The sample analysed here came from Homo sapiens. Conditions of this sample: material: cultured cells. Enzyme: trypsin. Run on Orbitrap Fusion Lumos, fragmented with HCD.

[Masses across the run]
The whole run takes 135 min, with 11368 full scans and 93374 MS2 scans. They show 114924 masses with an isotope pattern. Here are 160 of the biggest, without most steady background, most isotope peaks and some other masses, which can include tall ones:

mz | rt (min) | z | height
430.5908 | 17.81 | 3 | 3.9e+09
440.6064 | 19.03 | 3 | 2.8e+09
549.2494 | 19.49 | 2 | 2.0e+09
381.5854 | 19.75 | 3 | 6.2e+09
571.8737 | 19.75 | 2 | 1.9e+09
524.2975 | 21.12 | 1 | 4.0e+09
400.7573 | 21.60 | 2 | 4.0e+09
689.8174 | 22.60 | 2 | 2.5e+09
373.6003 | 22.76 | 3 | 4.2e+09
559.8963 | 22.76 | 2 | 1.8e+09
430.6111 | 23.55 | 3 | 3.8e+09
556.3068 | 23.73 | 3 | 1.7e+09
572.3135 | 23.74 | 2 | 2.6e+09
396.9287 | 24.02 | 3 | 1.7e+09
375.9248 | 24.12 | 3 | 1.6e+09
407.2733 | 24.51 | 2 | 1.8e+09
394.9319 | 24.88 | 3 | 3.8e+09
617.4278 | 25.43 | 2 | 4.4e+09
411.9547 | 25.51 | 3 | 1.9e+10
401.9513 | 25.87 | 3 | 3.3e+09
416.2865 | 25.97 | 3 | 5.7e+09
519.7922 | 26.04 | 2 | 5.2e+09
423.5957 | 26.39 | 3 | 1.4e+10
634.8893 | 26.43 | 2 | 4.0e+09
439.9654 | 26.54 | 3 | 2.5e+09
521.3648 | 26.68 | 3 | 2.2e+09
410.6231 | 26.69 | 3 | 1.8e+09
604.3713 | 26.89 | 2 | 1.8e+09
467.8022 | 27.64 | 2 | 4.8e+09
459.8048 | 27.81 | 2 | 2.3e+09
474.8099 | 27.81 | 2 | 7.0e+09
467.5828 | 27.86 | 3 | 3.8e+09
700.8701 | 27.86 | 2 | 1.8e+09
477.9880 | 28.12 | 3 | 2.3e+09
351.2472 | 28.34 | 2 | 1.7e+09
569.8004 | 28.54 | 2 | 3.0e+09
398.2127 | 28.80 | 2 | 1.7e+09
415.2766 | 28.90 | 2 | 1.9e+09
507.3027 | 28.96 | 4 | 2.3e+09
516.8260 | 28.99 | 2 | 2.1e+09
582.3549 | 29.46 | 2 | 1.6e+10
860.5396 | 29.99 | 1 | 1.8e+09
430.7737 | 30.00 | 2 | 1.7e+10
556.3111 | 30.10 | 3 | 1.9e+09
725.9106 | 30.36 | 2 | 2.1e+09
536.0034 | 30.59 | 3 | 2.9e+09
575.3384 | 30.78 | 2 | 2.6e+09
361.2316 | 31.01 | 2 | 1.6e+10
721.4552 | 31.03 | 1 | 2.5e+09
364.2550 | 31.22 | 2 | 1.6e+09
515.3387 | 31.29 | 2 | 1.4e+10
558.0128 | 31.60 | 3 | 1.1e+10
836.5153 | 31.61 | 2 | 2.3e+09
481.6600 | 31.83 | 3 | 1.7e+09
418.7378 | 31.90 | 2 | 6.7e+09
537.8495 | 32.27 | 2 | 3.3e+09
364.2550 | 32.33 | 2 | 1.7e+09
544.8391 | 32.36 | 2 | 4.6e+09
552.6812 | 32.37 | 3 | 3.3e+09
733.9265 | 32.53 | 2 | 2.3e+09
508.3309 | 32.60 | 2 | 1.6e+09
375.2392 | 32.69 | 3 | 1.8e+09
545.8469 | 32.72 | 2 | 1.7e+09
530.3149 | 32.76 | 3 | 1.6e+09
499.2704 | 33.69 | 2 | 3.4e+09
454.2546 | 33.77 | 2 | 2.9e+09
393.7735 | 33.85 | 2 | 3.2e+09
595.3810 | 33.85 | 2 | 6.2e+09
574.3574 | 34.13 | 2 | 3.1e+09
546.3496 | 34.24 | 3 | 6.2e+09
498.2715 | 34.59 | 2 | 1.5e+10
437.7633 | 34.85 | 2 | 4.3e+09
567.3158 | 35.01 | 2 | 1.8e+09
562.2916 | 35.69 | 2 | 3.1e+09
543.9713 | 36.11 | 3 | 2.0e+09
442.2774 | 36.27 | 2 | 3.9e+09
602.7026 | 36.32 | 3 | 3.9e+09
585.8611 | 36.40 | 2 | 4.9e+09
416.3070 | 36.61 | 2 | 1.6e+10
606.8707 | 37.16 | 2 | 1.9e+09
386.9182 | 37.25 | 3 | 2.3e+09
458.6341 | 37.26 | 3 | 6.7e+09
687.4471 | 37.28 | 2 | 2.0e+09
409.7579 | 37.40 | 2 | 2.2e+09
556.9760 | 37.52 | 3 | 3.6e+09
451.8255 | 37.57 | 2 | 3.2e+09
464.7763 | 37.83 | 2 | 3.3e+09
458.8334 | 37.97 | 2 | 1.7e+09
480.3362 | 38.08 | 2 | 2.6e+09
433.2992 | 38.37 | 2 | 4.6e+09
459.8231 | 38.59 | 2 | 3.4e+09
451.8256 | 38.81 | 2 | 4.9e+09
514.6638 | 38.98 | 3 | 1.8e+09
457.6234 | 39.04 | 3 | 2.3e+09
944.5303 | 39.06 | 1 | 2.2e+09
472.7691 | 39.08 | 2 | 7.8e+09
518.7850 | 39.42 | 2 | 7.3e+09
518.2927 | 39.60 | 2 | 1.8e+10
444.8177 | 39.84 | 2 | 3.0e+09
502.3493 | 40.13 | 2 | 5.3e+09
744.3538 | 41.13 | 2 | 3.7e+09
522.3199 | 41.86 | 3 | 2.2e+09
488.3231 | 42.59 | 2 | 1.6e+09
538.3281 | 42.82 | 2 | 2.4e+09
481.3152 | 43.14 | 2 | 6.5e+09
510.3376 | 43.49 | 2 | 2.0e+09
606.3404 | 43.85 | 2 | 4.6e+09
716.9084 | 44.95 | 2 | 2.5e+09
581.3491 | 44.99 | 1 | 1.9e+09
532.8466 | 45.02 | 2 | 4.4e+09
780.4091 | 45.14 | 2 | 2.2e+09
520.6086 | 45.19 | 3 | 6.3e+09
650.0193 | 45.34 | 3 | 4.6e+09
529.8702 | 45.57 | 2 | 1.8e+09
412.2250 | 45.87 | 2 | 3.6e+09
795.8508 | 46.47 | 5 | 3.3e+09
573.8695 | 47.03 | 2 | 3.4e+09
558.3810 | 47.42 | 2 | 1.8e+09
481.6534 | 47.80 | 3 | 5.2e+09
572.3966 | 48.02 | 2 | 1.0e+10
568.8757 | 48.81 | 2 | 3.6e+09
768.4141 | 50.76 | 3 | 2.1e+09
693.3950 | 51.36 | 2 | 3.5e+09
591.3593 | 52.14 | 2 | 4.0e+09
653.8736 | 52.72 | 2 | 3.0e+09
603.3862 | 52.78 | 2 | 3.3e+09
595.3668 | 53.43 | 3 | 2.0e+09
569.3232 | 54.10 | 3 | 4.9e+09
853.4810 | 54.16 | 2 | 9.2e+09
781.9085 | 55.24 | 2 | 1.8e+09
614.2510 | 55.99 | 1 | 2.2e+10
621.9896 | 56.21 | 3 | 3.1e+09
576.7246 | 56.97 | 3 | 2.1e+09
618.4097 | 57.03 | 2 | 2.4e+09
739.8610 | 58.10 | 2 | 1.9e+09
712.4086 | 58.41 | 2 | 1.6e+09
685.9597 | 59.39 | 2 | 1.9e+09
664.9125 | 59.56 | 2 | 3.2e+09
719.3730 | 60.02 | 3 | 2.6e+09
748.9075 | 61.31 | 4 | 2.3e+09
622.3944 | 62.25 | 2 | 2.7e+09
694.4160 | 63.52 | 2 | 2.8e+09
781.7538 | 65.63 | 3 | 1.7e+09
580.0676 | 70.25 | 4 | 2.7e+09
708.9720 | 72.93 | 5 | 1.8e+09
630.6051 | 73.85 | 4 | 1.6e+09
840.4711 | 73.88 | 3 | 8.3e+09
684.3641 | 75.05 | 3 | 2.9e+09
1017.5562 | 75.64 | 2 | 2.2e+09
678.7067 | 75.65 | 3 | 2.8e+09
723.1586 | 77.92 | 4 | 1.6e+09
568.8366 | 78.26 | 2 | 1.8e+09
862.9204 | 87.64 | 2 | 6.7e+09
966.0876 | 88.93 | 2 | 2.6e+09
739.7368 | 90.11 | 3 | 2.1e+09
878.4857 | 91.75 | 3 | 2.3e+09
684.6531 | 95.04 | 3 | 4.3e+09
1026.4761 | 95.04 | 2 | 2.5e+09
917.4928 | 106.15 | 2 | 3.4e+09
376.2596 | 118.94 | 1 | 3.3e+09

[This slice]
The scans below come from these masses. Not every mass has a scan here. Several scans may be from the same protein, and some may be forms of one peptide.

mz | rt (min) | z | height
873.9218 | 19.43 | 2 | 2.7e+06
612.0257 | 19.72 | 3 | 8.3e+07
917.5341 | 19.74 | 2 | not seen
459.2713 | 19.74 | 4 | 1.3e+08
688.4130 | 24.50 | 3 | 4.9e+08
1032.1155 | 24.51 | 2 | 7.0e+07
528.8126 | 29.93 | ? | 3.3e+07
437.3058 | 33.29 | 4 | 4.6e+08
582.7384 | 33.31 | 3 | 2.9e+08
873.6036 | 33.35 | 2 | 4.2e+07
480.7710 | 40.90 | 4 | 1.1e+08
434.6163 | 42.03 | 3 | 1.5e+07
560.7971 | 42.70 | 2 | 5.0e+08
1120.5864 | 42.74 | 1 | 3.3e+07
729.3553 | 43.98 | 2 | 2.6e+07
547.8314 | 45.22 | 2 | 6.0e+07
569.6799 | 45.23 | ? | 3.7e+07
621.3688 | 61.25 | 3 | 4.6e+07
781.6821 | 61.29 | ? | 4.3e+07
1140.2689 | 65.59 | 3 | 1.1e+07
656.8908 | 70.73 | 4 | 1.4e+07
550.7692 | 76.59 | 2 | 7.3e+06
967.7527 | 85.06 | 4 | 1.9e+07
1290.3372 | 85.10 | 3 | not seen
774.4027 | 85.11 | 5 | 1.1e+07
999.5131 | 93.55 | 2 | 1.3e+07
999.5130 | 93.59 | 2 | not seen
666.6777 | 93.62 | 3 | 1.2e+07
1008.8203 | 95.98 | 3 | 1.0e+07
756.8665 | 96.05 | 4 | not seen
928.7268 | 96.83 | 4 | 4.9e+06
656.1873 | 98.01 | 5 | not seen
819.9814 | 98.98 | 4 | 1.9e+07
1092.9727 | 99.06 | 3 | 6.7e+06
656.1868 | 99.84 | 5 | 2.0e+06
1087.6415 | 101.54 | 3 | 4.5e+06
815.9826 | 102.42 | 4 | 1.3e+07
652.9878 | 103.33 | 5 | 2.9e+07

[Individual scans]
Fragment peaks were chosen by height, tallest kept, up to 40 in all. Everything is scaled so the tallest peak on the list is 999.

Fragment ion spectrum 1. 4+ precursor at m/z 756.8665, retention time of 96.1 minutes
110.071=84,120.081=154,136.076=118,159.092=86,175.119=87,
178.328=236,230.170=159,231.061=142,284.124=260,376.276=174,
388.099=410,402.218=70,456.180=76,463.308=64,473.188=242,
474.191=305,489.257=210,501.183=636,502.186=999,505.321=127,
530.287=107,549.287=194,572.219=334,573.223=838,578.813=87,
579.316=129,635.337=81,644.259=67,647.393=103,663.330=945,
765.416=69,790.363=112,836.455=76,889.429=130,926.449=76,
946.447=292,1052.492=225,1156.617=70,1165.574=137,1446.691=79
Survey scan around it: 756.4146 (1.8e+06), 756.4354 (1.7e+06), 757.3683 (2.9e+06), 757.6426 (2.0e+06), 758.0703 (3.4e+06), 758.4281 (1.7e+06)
Best candidate: (tmt)-DGFNPADVEAGLYGSHLYVWDWQR (probable)
Peak annotations: 175.119 y1 | 489.257 y3 | 790.363 y5 | 889.429 y6 | 1052.492 y7 | 1165.574 y8 | 1446.691 y11 | 402.218 b2 | 549.287 b3 | 663.330 b4 | 946.447 b7 | 635.337 a4 | 284.124 int(PAD) | 110.071 immonium H | 120.081 immonium F | 136.076 immonium Y | 159.092 immonium W | 230.170 whole tag

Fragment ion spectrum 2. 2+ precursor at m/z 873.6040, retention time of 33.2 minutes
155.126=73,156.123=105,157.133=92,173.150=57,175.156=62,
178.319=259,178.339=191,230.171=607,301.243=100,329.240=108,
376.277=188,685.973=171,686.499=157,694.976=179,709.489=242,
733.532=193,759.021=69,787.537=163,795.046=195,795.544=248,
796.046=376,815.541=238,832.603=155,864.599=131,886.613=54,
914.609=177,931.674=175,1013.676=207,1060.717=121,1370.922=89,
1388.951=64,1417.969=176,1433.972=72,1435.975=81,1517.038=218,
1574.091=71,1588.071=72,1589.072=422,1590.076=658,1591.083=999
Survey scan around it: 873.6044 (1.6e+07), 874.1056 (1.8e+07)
Best candidate: (tmt)-VK(tmt)EVVK(tmt)K(tmt) (confident)
Peak annotations: 376.277 y1 | 733.532 y2 | 832.603 y3 | 931.674 y4 | 1060.717 y5 | 1417.969 y6 | 709.489 y6++ | 329.240 b1 | 686.499 b2 | 815.541 b3 | 914.609 b4 | 1013.676 b5 | 1370.922 b6 | 685.973 b6++ | 301.243 a1 | 787.537 a3 | 886.613 a4 | 864.599 precursor-H2O++ | 230.171 whole tag

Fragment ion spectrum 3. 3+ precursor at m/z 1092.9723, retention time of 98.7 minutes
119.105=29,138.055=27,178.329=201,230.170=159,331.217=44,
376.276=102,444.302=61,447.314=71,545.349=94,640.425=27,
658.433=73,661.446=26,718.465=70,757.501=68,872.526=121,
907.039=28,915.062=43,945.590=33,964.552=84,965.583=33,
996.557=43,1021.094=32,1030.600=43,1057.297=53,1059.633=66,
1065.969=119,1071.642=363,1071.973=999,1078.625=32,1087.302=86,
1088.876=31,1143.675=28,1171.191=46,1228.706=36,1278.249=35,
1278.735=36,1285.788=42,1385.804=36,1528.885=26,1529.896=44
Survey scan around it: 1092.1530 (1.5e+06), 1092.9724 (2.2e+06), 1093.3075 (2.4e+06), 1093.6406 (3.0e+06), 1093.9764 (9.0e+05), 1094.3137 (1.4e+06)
Best candidate: (tmt)-TLTIVDTGIGM(ox)TK(tmt)ADLINNLGTIAK(tmt) (possible); or (tmt)-TLTLVDTGIGM(ox)TK(tmt)ADLINNLGTIAK(tmt) (possible)
Peak annotations (best match): 376.276 y1 | 447.314 y2 | 661.446 y4 | 718.465 y5 | 945.590 y7 | 1059.633 y8 | 915.062 y13++ | 965.583 y14++ | 331.217 b1 | 444.302 b2 | 545.349 b3 | 658.433 b4 | 757.501 b5 | 872.526 b6 | 1030.600 b8 | 1143.675 b9 | 996.557 b15++ | 640.425 b4-H2O | 1071.642 precursor-CH4SO+++ | 1087.302 precursor-NH3+++ | 230.170 whole tag | 1071.973 precursor-CH4SO+++ 13C

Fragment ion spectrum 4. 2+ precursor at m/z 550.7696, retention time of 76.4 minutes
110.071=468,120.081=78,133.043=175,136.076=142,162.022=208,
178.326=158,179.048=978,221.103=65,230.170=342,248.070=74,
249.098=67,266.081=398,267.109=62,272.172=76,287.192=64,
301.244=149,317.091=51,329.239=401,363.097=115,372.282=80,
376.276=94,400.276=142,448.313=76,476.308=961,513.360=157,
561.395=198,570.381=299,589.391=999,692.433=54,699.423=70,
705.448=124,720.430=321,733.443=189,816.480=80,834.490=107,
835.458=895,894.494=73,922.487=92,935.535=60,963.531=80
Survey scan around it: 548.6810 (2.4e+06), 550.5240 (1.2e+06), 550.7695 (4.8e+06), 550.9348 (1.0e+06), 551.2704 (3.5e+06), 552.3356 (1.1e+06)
Best candidate: (tmt)-VFIMDSC(cam) (confident)
Peak annotations: 179.048 y1 | 266.081 y2 | 329.239 b1 | 476.308 b2 | 589.391 b3 | 720.430 b4 | 835.458 b5 | 922.487 b6 | 248.070 y2-H2O | 363.097 y3-H2O | 301.244 a1 | 448.313 a2 | 561.395 a3 | 692.433 a4 | 894.494 a6 | 120.081 immonium F | 133.043 immonium C(cam) | 230.170 whole tag

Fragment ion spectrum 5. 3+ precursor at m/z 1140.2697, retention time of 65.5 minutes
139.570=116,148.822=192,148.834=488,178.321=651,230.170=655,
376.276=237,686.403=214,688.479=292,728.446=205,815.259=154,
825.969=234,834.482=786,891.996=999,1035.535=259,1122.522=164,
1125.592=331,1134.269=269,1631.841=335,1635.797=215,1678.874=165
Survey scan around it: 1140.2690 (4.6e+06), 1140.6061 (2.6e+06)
Best candidate: (tmt)-TK(tmt)PIWTRNPDDITQEEYGEFYK(tmt) at M+1 (probable)
Peak annotations: 376.276 y1 | 686.403 y3 | 1035.535 y6 | 1635.797 y11 | 688.479 b2 | 728.446 b8++ | 834.482 b10++ | 891.996 b11++ | 825.969 b10-NH3++ | 1134.269 precursor-NH3+++ | 230.170 whole tag

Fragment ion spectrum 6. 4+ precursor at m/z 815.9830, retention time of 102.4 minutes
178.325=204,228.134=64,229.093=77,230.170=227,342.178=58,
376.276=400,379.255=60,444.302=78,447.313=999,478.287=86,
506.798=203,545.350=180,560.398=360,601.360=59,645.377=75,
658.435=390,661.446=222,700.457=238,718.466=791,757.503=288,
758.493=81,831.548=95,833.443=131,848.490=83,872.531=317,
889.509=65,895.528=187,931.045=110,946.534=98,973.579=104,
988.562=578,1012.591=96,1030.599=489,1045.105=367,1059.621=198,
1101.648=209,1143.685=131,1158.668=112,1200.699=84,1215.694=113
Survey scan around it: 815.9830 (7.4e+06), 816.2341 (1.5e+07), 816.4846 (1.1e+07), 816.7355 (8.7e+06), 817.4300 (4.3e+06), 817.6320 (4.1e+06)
Best candidate: (tmt)-TLTIVDTGIGMTK(tmt)ADLINNLGTIAK(tmt) (possible); or (tmt)-TLTLVDTGIGMTK(tmt)ADLINNLGTIAK(tmt) (possible)
Peak annotations (best match): 376.276 y1 | 447.313 y2 | 560.398 y3 | 661.446 y4 | 718.466 y5 | 831.548 y6 | 444.302 b2 | 545.350 b3 | 658.435 b4 | 757.503 b5 | 872.531 b6 | 973.579 b7 | 1030.599 b8 | 1143.685 b9 | 1200.699 b10 | 895.528 b13++ | 931.045 b14++ | 988.562 b15++ | 1045.105 b16++ | 1101.648 b17++ | 1158.668 b18++ | 1215.694 b19++ | 700.457 y5-H2O | 1012.591 b8-H2O | 228.134 int(IN) | 229.093 int(NN) | 342.178 int(INN) | 645.377 int(TK(tmt)AD) | 230.170 whole tag

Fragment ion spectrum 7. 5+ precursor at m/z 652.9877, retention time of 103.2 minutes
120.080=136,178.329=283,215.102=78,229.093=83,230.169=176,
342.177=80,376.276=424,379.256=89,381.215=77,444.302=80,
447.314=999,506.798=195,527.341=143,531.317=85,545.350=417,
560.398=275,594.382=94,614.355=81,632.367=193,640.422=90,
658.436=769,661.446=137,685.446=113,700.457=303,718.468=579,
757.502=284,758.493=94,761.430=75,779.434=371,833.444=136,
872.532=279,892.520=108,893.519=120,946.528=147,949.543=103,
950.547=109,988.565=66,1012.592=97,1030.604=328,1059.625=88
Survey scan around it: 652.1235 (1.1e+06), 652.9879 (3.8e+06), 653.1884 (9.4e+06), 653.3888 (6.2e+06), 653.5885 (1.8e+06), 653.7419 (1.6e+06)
Best candidate: (tmt)-TLTIVDTGIGMTK(tmt)ADLINNLGTIAK(tmt) (possible); or (tmt)-TLTLVDTGIGMTK(tmt)ADLINNLGTIAK(tmt) (possible)
Peak annotations (best match): 376.276 y1 | 447.314 y2 | 560.398 y3 | 661.446 y4 | 718.468 y5 | 444.302 b2 | 545.350 b3 | 658.436 b4 | 757.502 b5 | 872.532 b6 | 1030.604 b8 | 988.565 b15++ | 700.457 y5-H2O | 527.341 b3-H2O | 640.422 b4-H2O | 1012.592 b8-H2O | 215.102 int(VD) | 229.093 int(NN) | 342.177 int(INN) | 230.169 whole tag

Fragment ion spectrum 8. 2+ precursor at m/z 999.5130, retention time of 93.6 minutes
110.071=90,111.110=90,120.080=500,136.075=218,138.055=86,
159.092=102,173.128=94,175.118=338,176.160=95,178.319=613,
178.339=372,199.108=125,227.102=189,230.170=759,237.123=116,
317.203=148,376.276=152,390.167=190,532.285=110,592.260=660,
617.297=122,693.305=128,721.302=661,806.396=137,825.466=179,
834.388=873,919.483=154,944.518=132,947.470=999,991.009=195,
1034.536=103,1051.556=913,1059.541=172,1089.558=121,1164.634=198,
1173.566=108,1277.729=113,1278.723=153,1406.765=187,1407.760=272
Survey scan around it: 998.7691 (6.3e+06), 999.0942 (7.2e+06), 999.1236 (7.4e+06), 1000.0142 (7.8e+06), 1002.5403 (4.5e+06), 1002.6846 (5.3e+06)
Best candidate: (tmt)-SC(cam)DELIPEYLNFIR (confident)
Peak annotations: 175.118 y1 | 825.466 y6 | 1051.556 y8 | 1164.634 y9 | 1277.729 y10 | 1406.765 y11 | 317.203 b1 | 592.260 b3 | 721.302 b4 | 834.388 b5 | 947.470 b6 | 1173.566 b8 | 532.285 y4-NH3 | 1034.536 y8-NH3 | 693.305 a4 | 806.396 a5 | 991.009 precursor-NH3++ | 199.108 int(PE-CO) | 227.102 int(PE) | 390.167 int(PEY) | 617.297 int(PEYLN) | 120.080 immonium F | 136.075 immonium Y | 230.170 whole tag | 1278.723 y10 13C | 1407.760 y11 13C

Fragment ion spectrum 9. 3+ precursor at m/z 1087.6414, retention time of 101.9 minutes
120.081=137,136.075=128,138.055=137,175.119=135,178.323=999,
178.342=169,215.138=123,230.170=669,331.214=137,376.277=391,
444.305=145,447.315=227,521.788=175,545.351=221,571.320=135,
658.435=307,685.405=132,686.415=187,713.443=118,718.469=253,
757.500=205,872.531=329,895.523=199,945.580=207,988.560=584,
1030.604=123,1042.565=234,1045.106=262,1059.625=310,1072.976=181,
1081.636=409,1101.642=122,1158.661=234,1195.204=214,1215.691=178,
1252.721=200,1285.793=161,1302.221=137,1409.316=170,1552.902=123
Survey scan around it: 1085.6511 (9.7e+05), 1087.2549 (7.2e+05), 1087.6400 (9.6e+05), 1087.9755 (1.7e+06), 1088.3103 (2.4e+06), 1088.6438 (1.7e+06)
Best candidate: (tmt)-TLTIVDTGIGMTK(tmt)ADLINNLGTIAK(tmt) (possible); or (tmt)-TLTLVDTGIGMTK(tmt)ADLINNLGTIAK(tmt) (possible)
Peak annotations (best match): 376.277 y1 | 447.315 y2 | 718.469 y5 | 945.580 y7 | 1059.625 y8 | 1285.793 y10 | 1195.204 y19++ | 1252.721 y20++ | 1409.316 y23++ | 331.214 b1 | 444.305 b2 | 545.351 b3 | 658.435 b4 | 757.500 b5 | 872.531 b6 | 1030.604 b8 | 895.523 b13++ | 988.560 b15++ | 1045.106 b16++ | 1101.642 b17++ | 1158.661 b18++ | 1215.691 b19++ | 1081.636 precursor-H2O+++ | 215.138 int(LT) | 230.170 whole tag

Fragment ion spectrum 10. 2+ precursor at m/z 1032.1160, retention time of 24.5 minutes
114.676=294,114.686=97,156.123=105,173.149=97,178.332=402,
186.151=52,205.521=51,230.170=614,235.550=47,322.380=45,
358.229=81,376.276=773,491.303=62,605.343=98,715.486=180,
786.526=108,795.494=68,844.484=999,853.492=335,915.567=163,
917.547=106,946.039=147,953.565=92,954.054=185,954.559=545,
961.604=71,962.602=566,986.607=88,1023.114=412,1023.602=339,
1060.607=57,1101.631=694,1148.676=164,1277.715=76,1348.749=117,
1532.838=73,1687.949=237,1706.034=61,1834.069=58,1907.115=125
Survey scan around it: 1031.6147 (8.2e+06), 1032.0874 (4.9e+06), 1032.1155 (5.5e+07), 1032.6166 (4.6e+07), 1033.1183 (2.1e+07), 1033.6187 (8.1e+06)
Best candidate: (tmt)-QK(tmt)AEADK(tmt)NDK(tmt) (confident)
Peak annotations: 376.276 y1 | 491.303 y2 | 605.343 y3 | 962.602 y4 | 1148.676 y6 | 1277.715 y7 | 1348.749 y8 | 358.229 b1 | 715.486 b2 | 786.526 b3 | 915.567 b4 | 986.607 b5 | 1101.631 b6 | 1687.949 b9 | 844.484 b9++ | 1060.607 y5-NH3 | 1023.114 precursor-H2O++ | 1023.602 precursor-NH3++ | 230.170 whole tag

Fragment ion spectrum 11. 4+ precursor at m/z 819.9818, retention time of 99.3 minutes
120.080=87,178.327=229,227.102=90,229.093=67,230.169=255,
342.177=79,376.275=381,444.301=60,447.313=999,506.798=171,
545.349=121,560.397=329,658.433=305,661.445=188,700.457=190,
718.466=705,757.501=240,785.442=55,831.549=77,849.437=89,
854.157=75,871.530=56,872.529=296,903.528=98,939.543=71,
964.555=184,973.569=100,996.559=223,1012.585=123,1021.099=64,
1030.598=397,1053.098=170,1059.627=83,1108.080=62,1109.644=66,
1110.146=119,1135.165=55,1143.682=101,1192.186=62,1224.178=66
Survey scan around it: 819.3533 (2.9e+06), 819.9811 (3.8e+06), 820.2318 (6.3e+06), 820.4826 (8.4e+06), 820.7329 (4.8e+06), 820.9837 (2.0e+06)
Best candidate: (tmt)-TLTIVDTGIGM(ox)TK(tmt)ADLINNLGTIAK(tmt) (possible); or (tmt)-TLTLVDTGIGM(ox)TK(tmt)ADLINNLGTIAK(tmt) (possible)
Peak annotations (best match): 376.275 y1 | 447.313 y2 | 560.397 y3 | 661.445 y4 | 718.466 y5 | 831.549 y6 | 1059.627 y8 | 444.301 b2 | 545.349 b3 | 658.433 b4 | 757.501 b5 | 872.529 b6 | 973.569 b7 | 1030.598 b8 | 1143.682 b9 | 903.528 b13++ | 996.559 b15++ | 1053.098 b16++ | 1109.644 b17++ | 700.457 y5-H2O | 1012.585 b8-H2O | 229.093 int(NN) | 342.177 int(INN) | 230.169 whole tag | 1110.146 b17++ 13C

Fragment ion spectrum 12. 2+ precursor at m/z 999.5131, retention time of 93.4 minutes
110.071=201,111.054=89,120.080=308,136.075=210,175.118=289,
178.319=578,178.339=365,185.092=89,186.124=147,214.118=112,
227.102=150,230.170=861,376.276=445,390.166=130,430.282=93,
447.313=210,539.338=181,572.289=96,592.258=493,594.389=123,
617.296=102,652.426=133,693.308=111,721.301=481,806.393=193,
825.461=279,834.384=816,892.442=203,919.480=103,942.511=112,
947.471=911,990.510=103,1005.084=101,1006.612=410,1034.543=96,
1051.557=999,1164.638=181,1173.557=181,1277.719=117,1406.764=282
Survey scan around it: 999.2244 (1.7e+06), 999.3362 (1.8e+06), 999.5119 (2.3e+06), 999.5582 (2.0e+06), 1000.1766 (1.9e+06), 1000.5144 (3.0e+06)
Same precursor as scan 8 and at about the same time. Recurring here: that scan's b6, b8, y1, y6, y8, y9, y10 and y11.
Best candidate: (tmt)-SC(cam)DELIPEYLNFIR (probable)
Peak annotations: 175.118 y1 | 825.461 y6 | 1051.557 y8 | 1164.638 y9 | 1277.719 y10 | 1406.764 y11 | 592.258 b3 | 721.301 b4 | 834.384 b5 | 947.471 b6 | 1173.557 b8 | 693.308 a4 | 806.393 a5 | 990.510 precursor-H2O++ | 227.102 int(PE) | 390.166 int(PEY) | 120.080 immonium F | 136.075 immonium Y | 230.170 whole tag

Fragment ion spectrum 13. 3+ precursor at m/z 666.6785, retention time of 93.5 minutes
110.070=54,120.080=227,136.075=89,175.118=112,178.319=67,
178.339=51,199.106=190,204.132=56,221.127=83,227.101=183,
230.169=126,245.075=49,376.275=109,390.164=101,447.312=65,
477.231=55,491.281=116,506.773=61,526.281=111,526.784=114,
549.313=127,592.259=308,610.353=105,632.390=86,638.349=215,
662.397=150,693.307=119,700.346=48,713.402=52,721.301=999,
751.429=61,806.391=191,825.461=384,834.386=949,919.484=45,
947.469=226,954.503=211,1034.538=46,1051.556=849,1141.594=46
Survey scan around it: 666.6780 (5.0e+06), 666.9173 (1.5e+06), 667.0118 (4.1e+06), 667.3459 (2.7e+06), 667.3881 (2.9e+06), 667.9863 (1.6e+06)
The same neutral mass as scan 12, in a different charge state and at about the same time. The peaks in common include scan 12's b3, b4, b5, b6, y1, y6 and y8.
Best candidate: (tmt)-SC(cam)DELIPEYLNFIR (confident)
Peak annotations: 175.118 y1 | 549.313 y4 | 662.397 y5 | 825.461 y6 | 954.503 y7 | 1051.556 y8 | 526.281 y8++ | 477.231 b2 | 592.259 b3 | 721.301 b4 | 834.386 b5 | 947.469 b6 | 1034.538 y8-NH3 | 693.307 a4 | 806.391 a5 | 199.106 int(PE-CO) | 227.101 int(PE) | 245.075 int(DE) | 390.164 int(PEY) | 120.080 immonium F | 136.075 immonium Y | 230.169 whole tag | 526.784 y8++ 13C

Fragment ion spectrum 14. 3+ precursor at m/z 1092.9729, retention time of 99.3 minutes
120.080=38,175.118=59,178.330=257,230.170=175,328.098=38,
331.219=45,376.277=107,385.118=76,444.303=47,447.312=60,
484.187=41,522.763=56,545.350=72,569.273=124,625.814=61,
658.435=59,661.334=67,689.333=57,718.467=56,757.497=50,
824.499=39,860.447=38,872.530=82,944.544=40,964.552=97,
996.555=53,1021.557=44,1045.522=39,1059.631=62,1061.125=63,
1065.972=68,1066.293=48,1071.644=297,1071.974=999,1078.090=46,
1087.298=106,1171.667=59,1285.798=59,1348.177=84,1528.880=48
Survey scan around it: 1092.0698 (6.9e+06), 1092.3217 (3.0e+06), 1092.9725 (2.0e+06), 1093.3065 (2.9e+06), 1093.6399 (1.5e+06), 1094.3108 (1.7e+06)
Best candidate: (tmt)-TLTIVDTGIGM(ox)TK(tmt)ADLINNLGTIAK(tmt) (possible); or (tmt)-TLTLVDTGIGM(ox)TK(tmt)ADLINNLGTIAK(tmt) (possible)
Peak annotations (best match): 376.277 y1 | 447.312 y2 | 718.467 y5 | 1059.631 y8 | 1285.798 y10 | 331.219 b1 | 444.303 b2 | 545.350 b3 | 658.435 b4 | 757.497 b5 | 872.530 b6 | 996.555 b15++ | 1071.644 precursor-CH4SO+++ | 1087.298 precursor-NH3+++ | 230.170 whole tag | 1071.974 precursor-CH4SO+++ 13C

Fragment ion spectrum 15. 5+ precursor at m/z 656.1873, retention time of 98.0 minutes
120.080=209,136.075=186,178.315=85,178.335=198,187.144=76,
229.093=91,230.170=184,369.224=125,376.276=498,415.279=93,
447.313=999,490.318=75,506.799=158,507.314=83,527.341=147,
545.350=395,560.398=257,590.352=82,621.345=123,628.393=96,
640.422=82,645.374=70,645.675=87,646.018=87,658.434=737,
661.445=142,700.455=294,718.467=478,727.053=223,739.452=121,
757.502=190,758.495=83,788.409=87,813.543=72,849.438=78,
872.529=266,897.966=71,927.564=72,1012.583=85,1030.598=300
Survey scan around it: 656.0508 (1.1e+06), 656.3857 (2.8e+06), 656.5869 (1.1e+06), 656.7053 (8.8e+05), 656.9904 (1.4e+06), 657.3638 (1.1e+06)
Best candidate: (tmt)-TLTIVDTGIGM(ox)TK(tmt)ADLINNLGTIAK(tmt) (possible); or (tmt)-TLTLVDTGIGM(ox)TK(tmt)ADLINNLGTIAK(tmt) (possible)
Peak annotations (best match): 376.276 y1 | 447.313 y2 | 560.398 y3 | 661.445 y4 | 718.467 y5 | 545.350 b3 | 658.434 b4 | 757.502 b5 | 872.529 b6 | 1030.598 b8 | 700.455 y5-H2O | 813.543 y6-H2O | 527.341 b3-H2O | 640.422 b4-H2O | 1012.583 b8-H2O | 229.093 int(NN) | 645.374 int(TK(tmt)AD) | 230.170 whole tag

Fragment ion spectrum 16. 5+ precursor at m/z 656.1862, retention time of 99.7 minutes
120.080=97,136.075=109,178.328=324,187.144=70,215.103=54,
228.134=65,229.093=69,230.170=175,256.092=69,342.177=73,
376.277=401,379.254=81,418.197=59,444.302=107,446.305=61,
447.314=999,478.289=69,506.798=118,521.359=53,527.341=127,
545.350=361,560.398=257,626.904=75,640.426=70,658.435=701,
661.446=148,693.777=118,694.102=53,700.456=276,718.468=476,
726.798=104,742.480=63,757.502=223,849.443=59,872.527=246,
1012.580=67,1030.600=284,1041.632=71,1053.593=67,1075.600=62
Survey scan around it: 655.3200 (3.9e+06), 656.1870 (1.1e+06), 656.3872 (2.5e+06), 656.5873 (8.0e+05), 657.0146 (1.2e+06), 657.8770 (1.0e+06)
Best candidate: (tmt)-TLTIVDTGIGM(ox)TK(tmt)ADLINNLGTIAK(tmt) (possible); or (tmt)-TLTLVDTGIGM(ox)TK(tmt)ADLINNLGTIAK(tmt) (possible)
Peak annotations (best match): 376.277 y1 | 447.314 y2 | 560.398 y3 | 661.446 y4 | 718.468 y5 | 444.302 b2 | 545.350 b3 | 658.435 b4 | 757.502 b5 | 872.527 b6 | 1030.600 b8 | 700.456 y5-H2O | 1041.632 y8-H2O | 527.341 b3-H2O | 640.426 b4-H2O | 1012.580 b8-H2O | 215.103 int(VD) | 228.134 int(IN) | 229.093 int(NN) | 342.177 int(INN) | 230.170 whole tag

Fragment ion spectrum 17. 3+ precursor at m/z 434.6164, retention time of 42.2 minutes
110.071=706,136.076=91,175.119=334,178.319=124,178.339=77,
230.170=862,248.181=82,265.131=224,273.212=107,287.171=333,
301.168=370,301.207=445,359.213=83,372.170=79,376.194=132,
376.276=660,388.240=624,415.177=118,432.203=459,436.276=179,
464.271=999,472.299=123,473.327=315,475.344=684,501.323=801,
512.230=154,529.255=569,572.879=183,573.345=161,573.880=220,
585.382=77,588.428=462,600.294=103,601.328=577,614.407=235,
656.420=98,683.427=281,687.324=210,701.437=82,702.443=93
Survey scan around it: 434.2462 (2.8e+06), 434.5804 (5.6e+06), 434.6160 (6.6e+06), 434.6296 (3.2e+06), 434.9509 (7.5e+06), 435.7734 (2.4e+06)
Best candidate: (tmt)-AYHLLVK(tmt) (probable)
Peak annotations: 376.276 y1 | 475.344 y2 | 588.428 y3 | 501.323 y6++ | 301.207 b1 | 464.271 b2 | 601.328 b3 | 301.168 b3++ | 273.212 a1 | 436.276 a2 | 110.071 immonium H | 136.076 immonium Y | 230.170 whole tag
Apparently also in the isolation window: (tmt)-ASLLSAPPC(cam)R/3 at m/z 434.25, with 175.119 y1 | 388.240 b2 | 432.203 y3 | 529.255 y4 | 600.294 y5 | 614.407 b4 | 687.324 y6 | 701.437 b5

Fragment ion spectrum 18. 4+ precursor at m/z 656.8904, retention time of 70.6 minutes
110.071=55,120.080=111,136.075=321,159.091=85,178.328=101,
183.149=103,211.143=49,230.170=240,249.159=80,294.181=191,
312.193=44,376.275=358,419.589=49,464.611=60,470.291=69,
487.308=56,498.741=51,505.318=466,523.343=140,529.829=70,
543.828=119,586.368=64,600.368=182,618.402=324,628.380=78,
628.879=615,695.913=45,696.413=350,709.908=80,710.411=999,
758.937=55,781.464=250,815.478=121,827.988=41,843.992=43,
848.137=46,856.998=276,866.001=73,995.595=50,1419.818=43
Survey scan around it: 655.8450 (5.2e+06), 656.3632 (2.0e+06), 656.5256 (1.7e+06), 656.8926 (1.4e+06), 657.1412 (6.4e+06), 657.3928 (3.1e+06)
Best candidate: (tmt)-K(tmt)HSQFIGYPITLYLEK(tmt) (likely); or (tmt)-K(tmt)HSQFLGYPITLYLEK(tmt) (unlikely)
Peak annotations (best match): 376.275 y1 | 505.318 y2 | 618.402 y3 | 781.464 y4 | 995.595 y6 | 470.291 b4++ | 543.828 b5++ | 600.368 b6++ | 628.879 b7++ | 419.589 b7+++ | 1419.818 b8 | 710.411 b8++ | 758.937 b9++ | 815.478 b10++ | 866.001 b11++ | 487.308 y2-H2O | 856.998 b11-H2O++ | 183.149 int(PI-CO) | 211.143 int(PI) | 294.181 int(PIT-H2O) | 312.193 int(PIT) | 110.071 immonium H | 120.080 immonium F | 136.075 immonium Y | 230.170 whole tag

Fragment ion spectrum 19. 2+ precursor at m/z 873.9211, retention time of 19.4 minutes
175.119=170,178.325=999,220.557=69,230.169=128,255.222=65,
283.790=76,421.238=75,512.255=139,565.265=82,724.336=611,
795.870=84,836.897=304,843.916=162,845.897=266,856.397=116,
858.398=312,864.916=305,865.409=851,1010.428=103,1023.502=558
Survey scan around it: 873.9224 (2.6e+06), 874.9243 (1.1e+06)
Best candidate: (tmt)-M(ox)WALFEDPYSSR (likely); or (tmt)-M(ox)WALFEPDYSSR (unlikely)
Peak annotations (best match): 175.119 y1 | 512.255 y4 | 724.336 y6 | 1023.502 b6 | 864.916 precursor-H2O++ | 865.409 precursor-NH3++ | 230.169 whole tag

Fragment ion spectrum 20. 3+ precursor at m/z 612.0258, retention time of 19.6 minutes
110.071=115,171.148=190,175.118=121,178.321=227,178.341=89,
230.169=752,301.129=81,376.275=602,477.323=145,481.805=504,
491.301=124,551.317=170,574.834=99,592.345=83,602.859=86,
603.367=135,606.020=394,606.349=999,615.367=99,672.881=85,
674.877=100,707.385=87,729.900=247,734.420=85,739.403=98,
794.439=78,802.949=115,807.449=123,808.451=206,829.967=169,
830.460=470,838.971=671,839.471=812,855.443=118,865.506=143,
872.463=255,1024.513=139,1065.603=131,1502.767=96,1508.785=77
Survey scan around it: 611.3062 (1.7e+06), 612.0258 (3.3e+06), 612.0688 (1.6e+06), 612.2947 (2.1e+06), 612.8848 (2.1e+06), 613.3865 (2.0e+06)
Compared with scan 10, this peptide measures about 229.16 Da lighter. The peaks in common include scan 10's y1 and y2. Shifted by that mass, divided by the ion's charge: scan 10's b6 to 872.463, b9++ to 729.900.
Best candidate: QK(tmt)AEADK(tmt)NDK(tmt) (confident)
Peak annotations: 376.275 y1 | 491.301 y2 | 481.805 y4++ | 574.834 y6++ | 674.877 y8++ | 872.463 b6 | 615.367 b7++ | 729.900 b9++ | 855.443 b6-NH3 | 606.020 precursor-H2O+++ | 606.349 precursor-NH3+++ | 230.169 whole tag

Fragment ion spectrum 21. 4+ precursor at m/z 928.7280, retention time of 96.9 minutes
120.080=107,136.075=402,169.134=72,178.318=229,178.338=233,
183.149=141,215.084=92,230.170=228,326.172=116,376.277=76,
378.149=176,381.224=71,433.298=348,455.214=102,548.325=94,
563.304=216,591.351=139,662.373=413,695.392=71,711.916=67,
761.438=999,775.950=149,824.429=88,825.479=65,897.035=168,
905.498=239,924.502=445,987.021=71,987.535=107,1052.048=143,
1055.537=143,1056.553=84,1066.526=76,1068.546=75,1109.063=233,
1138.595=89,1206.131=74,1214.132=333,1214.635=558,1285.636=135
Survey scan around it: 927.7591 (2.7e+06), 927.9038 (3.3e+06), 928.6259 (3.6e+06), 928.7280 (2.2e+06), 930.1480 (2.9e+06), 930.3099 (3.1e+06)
Best candidate: (tmt)-GFEVVYMTEPIDEYC(cam)VQQLK(tmt)EFDGK(tmt) (confident)
Peak annotations: 376.277 y1 | 433.298 y2 | 548.325 y3 | 695.392 y4 | 824.429 y5 | 591.351 y6++ | 711.916 y8++ | 775.950 y9++ | 825.479 y10++ | 905.498 y11++ | 987.021 y12++ | 1109.063 y14++ | 1214.132 y16++ | 563.304 b3 | 662.373 b4 | 761.438 b5 | 924.502 b6 | 1055.537 b7 | 1285.636 b9 | 1138.595 b8-H2O | 326.172 int(PID) | 455.214 int(EPID) | 120.080 immonium F | 136.075 immonium Y | 230.170 whole tag | 1214.635 y16++ 13C

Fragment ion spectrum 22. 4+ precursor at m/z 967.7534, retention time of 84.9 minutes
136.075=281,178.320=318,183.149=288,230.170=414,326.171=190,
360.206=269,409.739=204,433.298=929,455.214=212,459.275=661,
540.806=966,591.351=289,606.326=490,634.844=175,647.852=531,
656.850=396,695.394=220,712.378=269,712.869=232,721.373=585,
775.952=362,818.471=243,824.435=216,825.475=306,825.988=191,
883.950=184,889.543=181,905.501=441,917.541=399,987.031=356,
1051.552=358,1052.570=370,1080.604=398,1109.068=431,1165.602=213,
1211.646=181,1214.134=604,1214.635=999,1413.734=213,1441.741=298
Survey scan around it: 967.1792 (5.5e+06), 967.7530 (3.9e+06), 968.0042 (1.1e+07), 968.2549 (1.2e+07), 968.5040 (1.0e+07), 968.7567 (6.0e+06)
Compared with scan 21, the neutral mass is about 156.10 Da heavier. The peaks in common include that scan's y4, y5, y6++, y9++, y11++, y12++, y14++ and y16++. Shifted by that mass: scan 21's b4 to 818.471 (b5 here), b5 to 917.541 (b6 here), b6 to 1080.604 (b7 here), b7 to 1211.646 (b8 here), b9 to 1441.741 (b10 here).
Best candidate: (tmt)-RGFEVVYMTEPIDEYC(cam)VQQLK(tmt)EFDGK(tmt) (confident)
Peak annotations: 433.298 y2 | 695.394 y4 | 824.435 y5 | 591.351 y6++ | 775.952 y9++ | 905.501 y11++ | 987.031 y12++ | 1051.552 y13++ | 1109.068 y14++ | 1165.602 y15++ | 1214.134 y16++ | 360.206 b4++ | 818.471 b5 | 409.739 b5++ | 917.541 b6 | 459.275 b6++ | 1080.604 b7 | 540.806 b7++ | 1211.646 b8 | 606.326 b8++ | 656.850 b9++ | 1441.741 b10 | 721.373 b10++ | 883.950 b13++ | 889.543 a6 | 1413.734 a10 | 326.171 int(PID) | 455.214 int(EPID) | 136.075 immonium Y | 230.170 whole tag | 1214.635 y16++ 13C

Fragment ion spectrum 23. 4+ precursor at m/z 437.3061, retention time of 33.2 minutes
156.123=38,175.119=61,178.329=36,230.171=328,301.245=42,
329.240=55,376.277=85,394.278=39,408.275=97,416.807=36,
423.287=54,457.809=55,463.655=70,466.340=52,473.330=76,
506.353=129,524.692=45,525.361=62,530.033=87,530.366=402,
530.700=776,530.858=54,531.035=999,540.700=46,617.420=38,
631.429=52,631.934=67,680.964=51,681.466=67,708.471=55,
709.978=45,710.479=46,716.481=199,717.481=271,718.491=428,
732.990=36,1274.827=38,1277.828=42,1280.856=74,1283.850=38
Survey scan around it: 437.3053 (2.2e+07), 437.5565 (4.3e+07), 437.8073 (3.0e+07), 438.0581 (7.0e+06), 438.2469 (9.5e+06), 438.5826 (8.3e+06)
Best candidate: (tmt)-VK(tmt)EVVK(tmt)K(tmt) (probable)
Peak annotations: 376.277 y1 | 416.807 y3++ | 466.340 y4++ | 530.858 y5++ | 473.330 y6+++ | 329.240 b1 | 408.275 b3++ | 457.809 b4++ | 301.245 a1 | 230.171 whole tag

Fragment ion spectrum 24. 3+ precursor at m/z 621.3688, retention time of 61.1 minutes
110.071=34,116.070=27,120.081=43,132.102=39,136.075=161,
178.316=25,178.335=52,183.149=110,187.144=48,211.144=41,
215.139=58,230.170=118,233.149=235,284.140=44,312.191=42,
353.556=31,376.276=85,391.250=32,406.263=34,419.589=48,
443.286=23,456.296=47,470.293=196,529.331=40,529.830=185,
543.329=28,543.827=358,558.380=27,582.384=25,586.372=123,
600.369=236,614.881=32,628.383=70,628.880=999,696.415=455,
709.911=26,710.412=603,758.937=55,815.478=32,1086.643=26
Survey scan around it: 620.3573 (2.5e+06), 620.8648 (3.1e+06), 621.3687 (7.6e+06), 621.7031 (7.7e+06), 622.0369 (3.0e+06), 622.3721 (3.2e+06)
Best candidate: (tmt)-K(tmt)HSQFIGYPITL (possible); or (tmt)-K(tmt)HSQFLGYPITL (possible)
Peak annotations (best match): 132.102 y1 | 233.149 y2 | 443.286 y4 | 406.263 b3++ | 470.293 b4++ | 1086.643 b5 | 543.827 b5++ | 600.369 b6++ | 628.880 b7++ | 710.412 b8++ | 758.937 b9++ | 815.478 b10++ | 215.139 y2-H2O | 183.149 int(PI-CO) | 211.144 int(PI) | 312.191 int(PIT) | 110.071 immonium H | 120.081 immonium F | 136.075 immonium Y | 230.170 whole tag

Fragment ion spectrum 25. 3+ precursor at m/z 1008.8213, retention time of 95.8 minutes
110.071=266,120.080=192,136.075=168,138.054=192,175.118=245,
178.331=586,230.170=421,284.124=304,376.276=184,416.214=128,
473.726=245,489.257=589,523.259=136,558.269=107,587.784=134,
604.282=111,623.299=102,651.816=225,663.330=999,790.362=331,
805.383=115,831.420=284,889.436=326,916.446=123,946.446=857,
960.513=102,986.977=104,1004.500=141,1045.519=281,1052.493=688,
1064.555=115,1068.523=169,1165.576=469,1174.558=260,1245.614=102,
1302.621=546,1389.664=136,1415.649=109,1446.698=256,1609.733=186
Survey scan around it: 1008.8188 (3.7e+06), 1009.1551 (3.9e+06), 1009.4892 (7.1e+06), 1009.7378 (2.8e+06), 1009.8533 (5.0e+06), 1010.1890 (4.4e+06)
Same neutral mass as scan 1, in a different charge state and at about the same time. The peaks in common include that scan's b7, y1, y3, y5, y6, y7, y8 and y11.
Best candidate: (tmt)-DGFNPADVEAGLYGSHLYVWDWQR (confident)
Peak annotations: 175.118 y1 | 489.257 y3 | 604.282 y4 | 790.362 y5 | 889.436 y6 | 1052.493 y7 | 1165.576 y8 | 651.816 y9++ | 1389.664 y10 | 1446.698 y11 | 1609.733 y12 | 805.383 y12++ | 663.330 b4 | 831.420 b6 | 946.446 b7 | 1045.519 b8 | 1174.558 b9 | 1245.614 b10 | 1302.621 b11 | 986.977 b17++ | 1068.523 b18++ | 284.124 int(PAD) | 110.071 immonium H | 120.080 immonium F | 136.075 immonium Y | 230.170 whole tag

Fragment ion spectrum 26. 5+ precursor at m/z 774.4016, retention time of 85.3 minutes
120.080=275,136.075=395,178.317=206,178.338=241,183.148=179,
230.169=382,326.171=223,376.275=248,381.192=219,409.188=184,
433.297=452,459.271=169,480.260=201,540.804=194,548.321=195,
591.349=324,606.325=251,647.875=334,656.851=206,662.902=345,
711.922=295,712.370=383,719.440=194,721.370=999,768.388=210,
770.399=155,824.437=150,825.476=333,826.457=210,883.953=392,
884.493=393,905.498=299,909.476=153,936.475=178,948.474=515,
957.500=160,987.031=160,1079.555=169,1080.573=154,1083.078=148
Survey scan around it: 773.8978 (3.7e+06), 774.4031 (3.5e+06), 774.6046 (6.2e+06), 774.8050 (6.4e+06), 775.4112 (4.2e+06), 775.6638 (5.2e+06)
The same neutral mass as scan 22, in a different charge state and at about the same time. Recurring here: scan 22's b9++, b10++, b13++, y2, y5, y6++, y11++ and y12++.
Best candidate: (tmt)-RGFEVVYMTEPIDEYC(cam)VQQLK(tmt)EFDGK(tmt) (confident)
Peak annotations: 376.275 y1 | 433.297 y2 | 548.321 y3 | 824.437 y5 | 591.349 y6++ | 711.922 y8++ | 825.476 y10++ | 905.498 y11++ | 987.031 y12++ | 459.271 b6++ | 540.804 b7++ | 606.325 b8++ | 656.851 b9++ | 721.370 b10++ | 883.953 b13++ | 948.474 b14++ | 712.370 b10-H2O++ | 326.171 int(PID) | 120.080 immonium F | 136.075 immonium Y | 230.169 whole tag

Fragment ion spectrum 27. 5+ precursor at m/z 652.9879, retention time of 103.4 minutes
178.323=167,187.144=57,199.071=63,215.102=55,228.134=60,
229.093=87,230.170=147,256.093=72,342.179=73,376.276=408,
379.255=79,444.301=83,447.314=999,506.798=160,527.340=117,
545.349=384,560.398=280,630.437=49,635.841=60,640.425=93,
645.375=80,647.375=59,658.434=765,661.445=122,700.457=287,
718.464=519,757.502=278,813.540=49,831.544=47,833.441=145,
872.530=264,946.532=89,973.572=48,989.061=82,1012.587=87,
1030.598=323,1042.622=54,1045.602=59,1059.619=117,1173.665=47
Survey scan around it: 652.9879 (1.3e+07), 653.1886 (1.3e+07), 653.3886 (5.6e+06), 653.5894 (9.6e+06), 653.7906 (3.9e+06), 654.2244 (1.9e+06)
Best candidate: (tmt)-TLTIVDTGIGMTK(tmt)ADLINNLGTIAK(tmt) (possible); or (tmt)-TLTLVDTGIGMTK(tmt)ADLINNLGTIAK(tmt) (possible)
Peak annotations (best match): 376.276 y1 | 447.314 y2 | 560.398 y3 | 661.445 y4 | 718.464 y5 | 831.544 y6 | 444.301 b2 | 545.349 b3 | 658.434 b4 | 757.502 b5 | 872.530 b6 | 973.572 b7 | 1030.598 b8 | 700.457 y5-H2O | 813.540 y6-H2O | 527.340 b3-H2O | 640.425 b4-H2O | 1012.587 b8-H2O | 630.437 a4 | 215.102 int(VD) | 228.134 int(IN) | 229.093 int(NN) | 342.179 int(INN) | 645.375 int(TK(tmt)AD) | 647.375 int(GMTK(tmt)) | 230.170 whole tag

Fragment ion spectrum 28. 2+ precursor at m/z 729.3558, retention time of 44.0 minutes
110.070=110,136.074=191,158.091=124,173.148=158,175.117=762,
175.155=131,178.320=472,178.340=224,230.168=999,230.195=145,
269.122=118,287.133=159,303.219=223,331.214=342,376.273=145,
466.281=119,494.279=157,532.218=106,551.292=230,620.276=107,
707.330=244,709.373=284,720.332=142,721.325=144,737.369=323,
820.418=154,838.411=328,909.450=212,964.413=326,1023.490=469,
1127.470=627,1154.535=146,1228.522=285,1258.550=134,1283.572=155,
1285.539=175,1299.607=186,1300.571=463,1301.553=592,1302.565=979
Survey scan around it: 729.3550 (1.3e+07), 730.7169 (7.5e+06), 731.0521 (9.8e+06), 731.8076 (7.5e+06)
Best candidate: (tmt)-TYGWTANMER (confident)
Peak annotations: 175.117 y1 | 620.276 y5 | 721.325 y6 | 964.413 y8 | 1127.470 y9 | 331.214 b1 | 494.279 b2 | 551.292 b3 | 737.369 b4 | 838.411 b5 | 909.450 b6 | 1023.490 b7 | 1154.535 b8 | 1283.572 b9 | 158.091 y1-NH3 | 287.133 y2-NH3 | 532.218 y4-NH3 | 820.418 b5-H2O | 303.219 a1 | 466.281 a2 | 709.373 a4 | 720.332 precursor-H2O++ | 136.074 immonium Y | 230.168 whole tag

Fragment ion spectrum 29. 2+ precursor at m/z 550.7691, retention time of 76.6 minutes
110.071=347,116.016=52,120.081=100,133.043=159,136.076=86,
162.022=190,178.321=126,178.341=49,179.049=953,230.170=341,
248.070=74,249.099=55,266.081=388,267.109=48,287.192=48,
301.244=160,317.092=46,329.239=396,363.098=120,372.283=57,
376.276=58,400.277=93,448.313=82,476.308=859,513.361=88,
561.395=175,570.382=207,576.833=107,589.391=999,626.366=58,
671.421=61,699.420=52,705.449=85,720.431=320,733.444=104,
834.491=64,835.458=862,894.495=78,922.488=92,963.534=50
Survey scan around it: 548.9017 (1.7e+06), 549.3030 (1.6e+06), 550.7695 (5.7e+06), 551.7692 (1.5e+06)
Same precursor as scan 4 and at about the same time. The peaks in common include scan 4's b1, b2, b3, b4, b5, b6, y1 and y2.
Best candidate: (tmt)-VFIMDSC(cam) (confident)
Peak annotations: 179.049 y1 | 266.081 y2 | 329.239 b1 | 476.308 b2 | 589.391 b3 | 720.431 b4 | 835.458 b5 | 922.488 b6 | 248.070 y2-H2O | 363.098 y3-H2O | 301.244 a1 | 448.313 a2 | 561.395 a3 | 894.495 a6 | 120.081 immonium F | 133.043 immonium C(cam) | 230.170 whole tag

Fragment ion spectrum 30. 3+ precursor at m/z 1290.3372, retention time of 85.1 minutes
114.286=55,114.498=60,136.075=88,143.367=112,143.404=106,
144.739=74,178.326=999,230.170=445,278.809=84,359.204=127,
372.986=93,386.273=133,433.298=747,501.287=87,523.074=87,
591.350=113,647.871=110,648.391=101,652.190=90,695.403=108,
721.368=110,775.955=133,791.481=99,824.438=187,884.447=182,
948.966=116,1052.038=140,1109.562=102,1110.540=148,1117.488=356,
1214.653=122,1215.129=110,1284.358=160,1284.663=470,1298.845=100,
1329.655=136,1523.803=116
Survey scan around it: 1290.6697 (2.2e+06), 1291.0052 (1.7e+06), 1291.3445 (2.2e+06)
Best candidate: (tmt)-RGFEVVYMTEPIDEYC(cam)VQQLK(tmt)EFDGK(tmt) at M+1 (probable)
Peak annotations: 433.298 y2 | 695.403 y4 | 824.438 y5 | 591.350 y6++ | 775.955 y9++ | 386.273 b1 | 721.368 b10++ | 136.075 immonium Y | 230.170 whole tag

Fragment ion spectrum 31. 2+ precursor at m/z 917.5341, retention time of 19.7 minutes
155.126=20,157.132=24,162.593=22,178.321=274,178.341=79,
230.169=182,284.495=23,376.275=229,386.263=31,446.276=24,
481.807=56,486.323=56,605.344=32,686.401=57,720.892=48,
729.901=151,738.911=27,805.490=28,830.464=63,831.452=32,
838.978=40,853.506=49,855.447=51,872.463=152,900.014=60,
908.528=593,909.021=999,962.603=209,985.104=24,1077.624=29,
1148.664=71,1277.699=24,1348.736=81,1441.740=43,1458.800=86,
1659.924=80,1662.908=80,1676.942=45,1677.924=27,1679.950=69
Same neutral mass as scan 20, at another charge and at about the same time. Shared peaks include scan 20's b6, b9++ and y1.
Best candidate: QK(tmt)AEADK(tmt)NDK(tmt) (confident)
Peak annotations: 376.275 y1 | 605.344 y3 | 962.603 y4 | 1077.624 y5 | 1148.664 y6 | 1277.699 y7 | 1348.736 y8 | 853.506 y9++ | 486.323 b2 | 686.401 b4 | 872.463 b6 | 1458.800 b9 | 729.901 b9++ | 855.447 b6-NH3 | 720.892 b9-H2O++ | 908.528 precursor-H2O++ | 909.021 precursor-NH3++ | 230.169 whole tag

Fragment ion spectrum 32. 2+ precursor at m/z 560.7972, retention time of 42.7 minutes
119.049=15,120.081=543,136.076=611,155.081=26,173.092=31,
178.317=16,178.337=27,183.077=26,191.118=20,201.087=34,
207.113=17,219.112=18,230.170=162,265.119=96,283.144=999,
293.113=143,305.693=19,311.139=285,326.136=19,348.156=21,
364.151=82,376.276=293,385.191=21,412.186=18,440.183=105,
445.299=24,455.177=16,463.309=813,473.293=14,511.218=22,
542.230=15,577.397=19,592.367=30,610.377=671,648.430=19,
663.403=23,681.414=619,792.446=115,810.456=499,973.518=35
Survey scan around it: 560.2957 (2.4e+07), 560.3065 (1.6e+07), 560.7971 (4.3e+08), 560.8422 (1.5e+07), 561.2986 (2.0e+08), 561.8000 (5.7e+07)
Best candidate: FYEAFSK(tmt) (confident)
Peak annotations: 376.276 y1 | 463.309 y2 | 610.377 y3 | 681.414 y4 | 810.456 y5 | 973.518 y6 | 311.139 b2 | 440.183 b3 | 511.218 b4 | 445.299 y2-H2O | 592.367 y3-H2O | 663.403 y4-H2O | 792.446 y5-H2O | 283.144 a2 | 412.186 a3 | 173.092 int(EA-CO) | 183.077 int(EA-H2O) | 191.118 int(AF-CO) | 201.087 int(EA) | 219.112 int(AF) | 265.119 int(YE-CO) | 293.113 int(YE) | 348.156 int(EAF) | 364.151 int(YEA) | 120.081 immonium F | 136.076 immonium Y | 230.170 whole tag

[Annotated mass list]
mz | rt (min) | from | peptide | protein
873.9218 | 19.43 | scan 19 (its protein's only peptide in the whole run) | (tmt)-M(ox)WALFEDPYSSR (uncertain) | KCNC2 (or a close relative), if the peptide is right (rests on one peptide)
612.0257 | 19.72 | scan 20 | QK(tmt)AEADK(tmt)NDK(tmt) | HSP90AB1 (or a close relative)
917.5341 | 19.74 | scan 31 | QK(tmt)AEADK(tmt)NDK(tmt) | HSP90AB1 (or a close relative)
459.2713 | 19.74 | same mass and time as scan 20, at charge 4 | QK(tmt)AEADK(tmt)NDK(tmt) | HSP90AB1 (or a close relative)
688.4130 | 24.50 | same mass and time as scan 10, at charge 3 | (tmt)-QK(tmt)AEADK(tmt)NDK(tmt) | HSP90AB1 (or a close relative)
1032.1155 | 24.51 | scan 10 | (tmt)-QK(tmt)AEADK(tmt)NDK(tmt) | HSP90AB1 (or a close relative)
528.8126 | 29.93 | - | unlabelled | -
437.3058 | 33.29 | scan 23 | (tmt)-VK(tmt)EVVK(tmt)K(tmt) | HSP90AB1 (or a close relative)
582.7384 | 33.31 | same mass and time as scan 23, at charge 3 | (tmt)-VK(tmt)EVVK(tmt)K(tmt) | HSP90AB1 (or a close relative)
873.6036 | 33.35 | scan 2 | (tmt)-VK(tmt)EVVK(tmt)K(tmt) | HSP90AB1 (or a close relative)
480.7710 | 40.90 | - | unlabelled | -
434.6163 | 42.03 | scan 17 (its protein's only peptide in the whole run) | (tmt)-AYHLLVK(tmt) | MTR (rests on one peptide)
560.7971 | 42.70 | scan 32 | FYEAFSK(tmt) | HSP90AB1
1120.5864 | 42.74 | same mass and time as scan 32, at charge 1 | FYEAFSK(tmt) | HSP90AB1
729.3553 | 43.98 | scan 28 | (tmt)-TYGWTANMER | HSP90AB1 (or a close relative)
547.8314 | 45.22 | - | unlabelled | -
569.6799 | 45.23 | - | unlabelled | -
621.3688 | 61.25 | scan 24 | (tmt)-K(tmt)HSQFIGYPITL (I or L uncertain) | HSP90AB1 (or a close relative)
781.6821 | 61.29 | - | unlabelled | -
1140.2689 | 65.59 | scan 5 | (tmt)-TK(tmt)PIWTRNPDDITQEEYGEFYK(tmt) at M+1 | HSP90AB1
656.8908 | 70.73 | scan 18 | (tmt)-K(tmt)HSQFIGYPITLYLEK(tmt) (I or L uncertain) | HSP90AB1 (or a close relative)
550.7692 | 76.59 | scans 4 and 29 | (tmt)-VFIMDSC(cam) | HSP90AB1 (or a close relative)
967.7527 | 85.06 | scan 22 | (tmt)-RGFEVVYMTEPIDEYC(cam)VQQLK(tmt)EFDGK(tmt) | HSP90AB1
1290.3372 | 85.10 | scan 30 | (tmt)-RGFEVVYMTEPIDEYC(cam)VQQLK(tmt)EFDGK(tmt) at M+1 | HSP90AB1
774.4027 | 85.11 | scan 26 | (tmt)-RGFEVVYMTEPIDEYC(cam)VQQLK(tmt)EFDGK(tmt) | HSP90AB1
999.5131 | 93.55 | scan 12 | (tmt)-SC(cam)DELIPEYLNFIR | HSP90AB1
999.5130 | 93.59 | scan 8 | (tmt)-SC(cam)DELIPEYLNFIR | HSP90AB1
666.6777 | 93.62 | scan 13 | (tmt)-SC(cam)DELIPEYLNFIR | HSP90AB1
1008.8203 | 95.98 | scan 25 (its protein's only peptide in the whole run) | (tmt)-DGFNPADVEAGLYGSHLYVWDWQR | SELENBP1 (rests on one peptide)
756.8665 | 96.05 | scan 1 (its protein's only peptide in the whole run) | (tmt)-DGFNPADVEAGLYGSHLYVWDWQR | SELENBP1 (rests on one peptide)
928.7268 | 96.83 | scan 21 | (tmt)-GFEVVYMTEPIDEYC(cam)VQQLK(tmt)EFDGK(tmt) | HSP90AB1 (or a close relative)
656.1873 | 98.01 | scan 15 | (tmt)-TLTIVDTGIGM(ox)TK(tmt)ADLINNLGTIAK(tmt) (I or L uncertain) | HSP90AB1 (or a close relative)
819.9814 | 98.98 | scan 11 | (tmt)-TLTIVDTGIGM(ox)TK(tmt)ADLINNLGTIAK(tmt) (I or L uncertain) | HSP90AB1 (or a close relative)
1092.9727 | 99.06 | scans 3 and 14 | (tmt)-TLTIVDTGIGM(ox)TK(tmt)ADLINNLGTIAK(tmt) (I or L uncertain) | HSP90AB1 (or a close relative)
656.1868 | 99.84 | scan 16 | (tmt)-TLTIVDTGIGM(ox)TK(tmt)ADLINNLGTIAK(tmt) (I or L uncertain) | HSP90AB1 (or a close relative)
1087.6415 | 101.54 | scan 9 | (tmt)-TLTIVDTGIGMTK(tmt)ADLINNLGTIAK(tmt) (I or L uncertain) | HSP90AB1 (or a close relative)
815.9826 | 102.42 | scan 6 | (tmt)-TLTIVDTGIGMTK(tmt)ADLINNLGTIAK(tmt) (I or L uncertain) | HSP90AB1 (or a close relative)
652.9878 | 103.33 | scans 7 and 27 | (tmt)-TLTIVDTGIGMTK(tmt)ADLINNLGTIAK(tmt) (I or L uncertain) | HSP90AB1 (or a close relative)

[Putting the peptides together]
- Scans 2, 3, 4, 5, 6, 7, 8, 9, 10, 11, 12, 13, 14, 15, 16, 18, 20, 21, 22, 23, 24, 26, 27, 28, 29, 30, 31 and 32: 12 peptides of Heat shock protein HSP 90-beta (HSP90AB1, P08238). These scans cover residues 83-107, 198-219, 285-306, 360-378, 429-435, 506-531, 595-604 and 640-649 of its 724 residues. 8 of the peptides could also come from a close relative.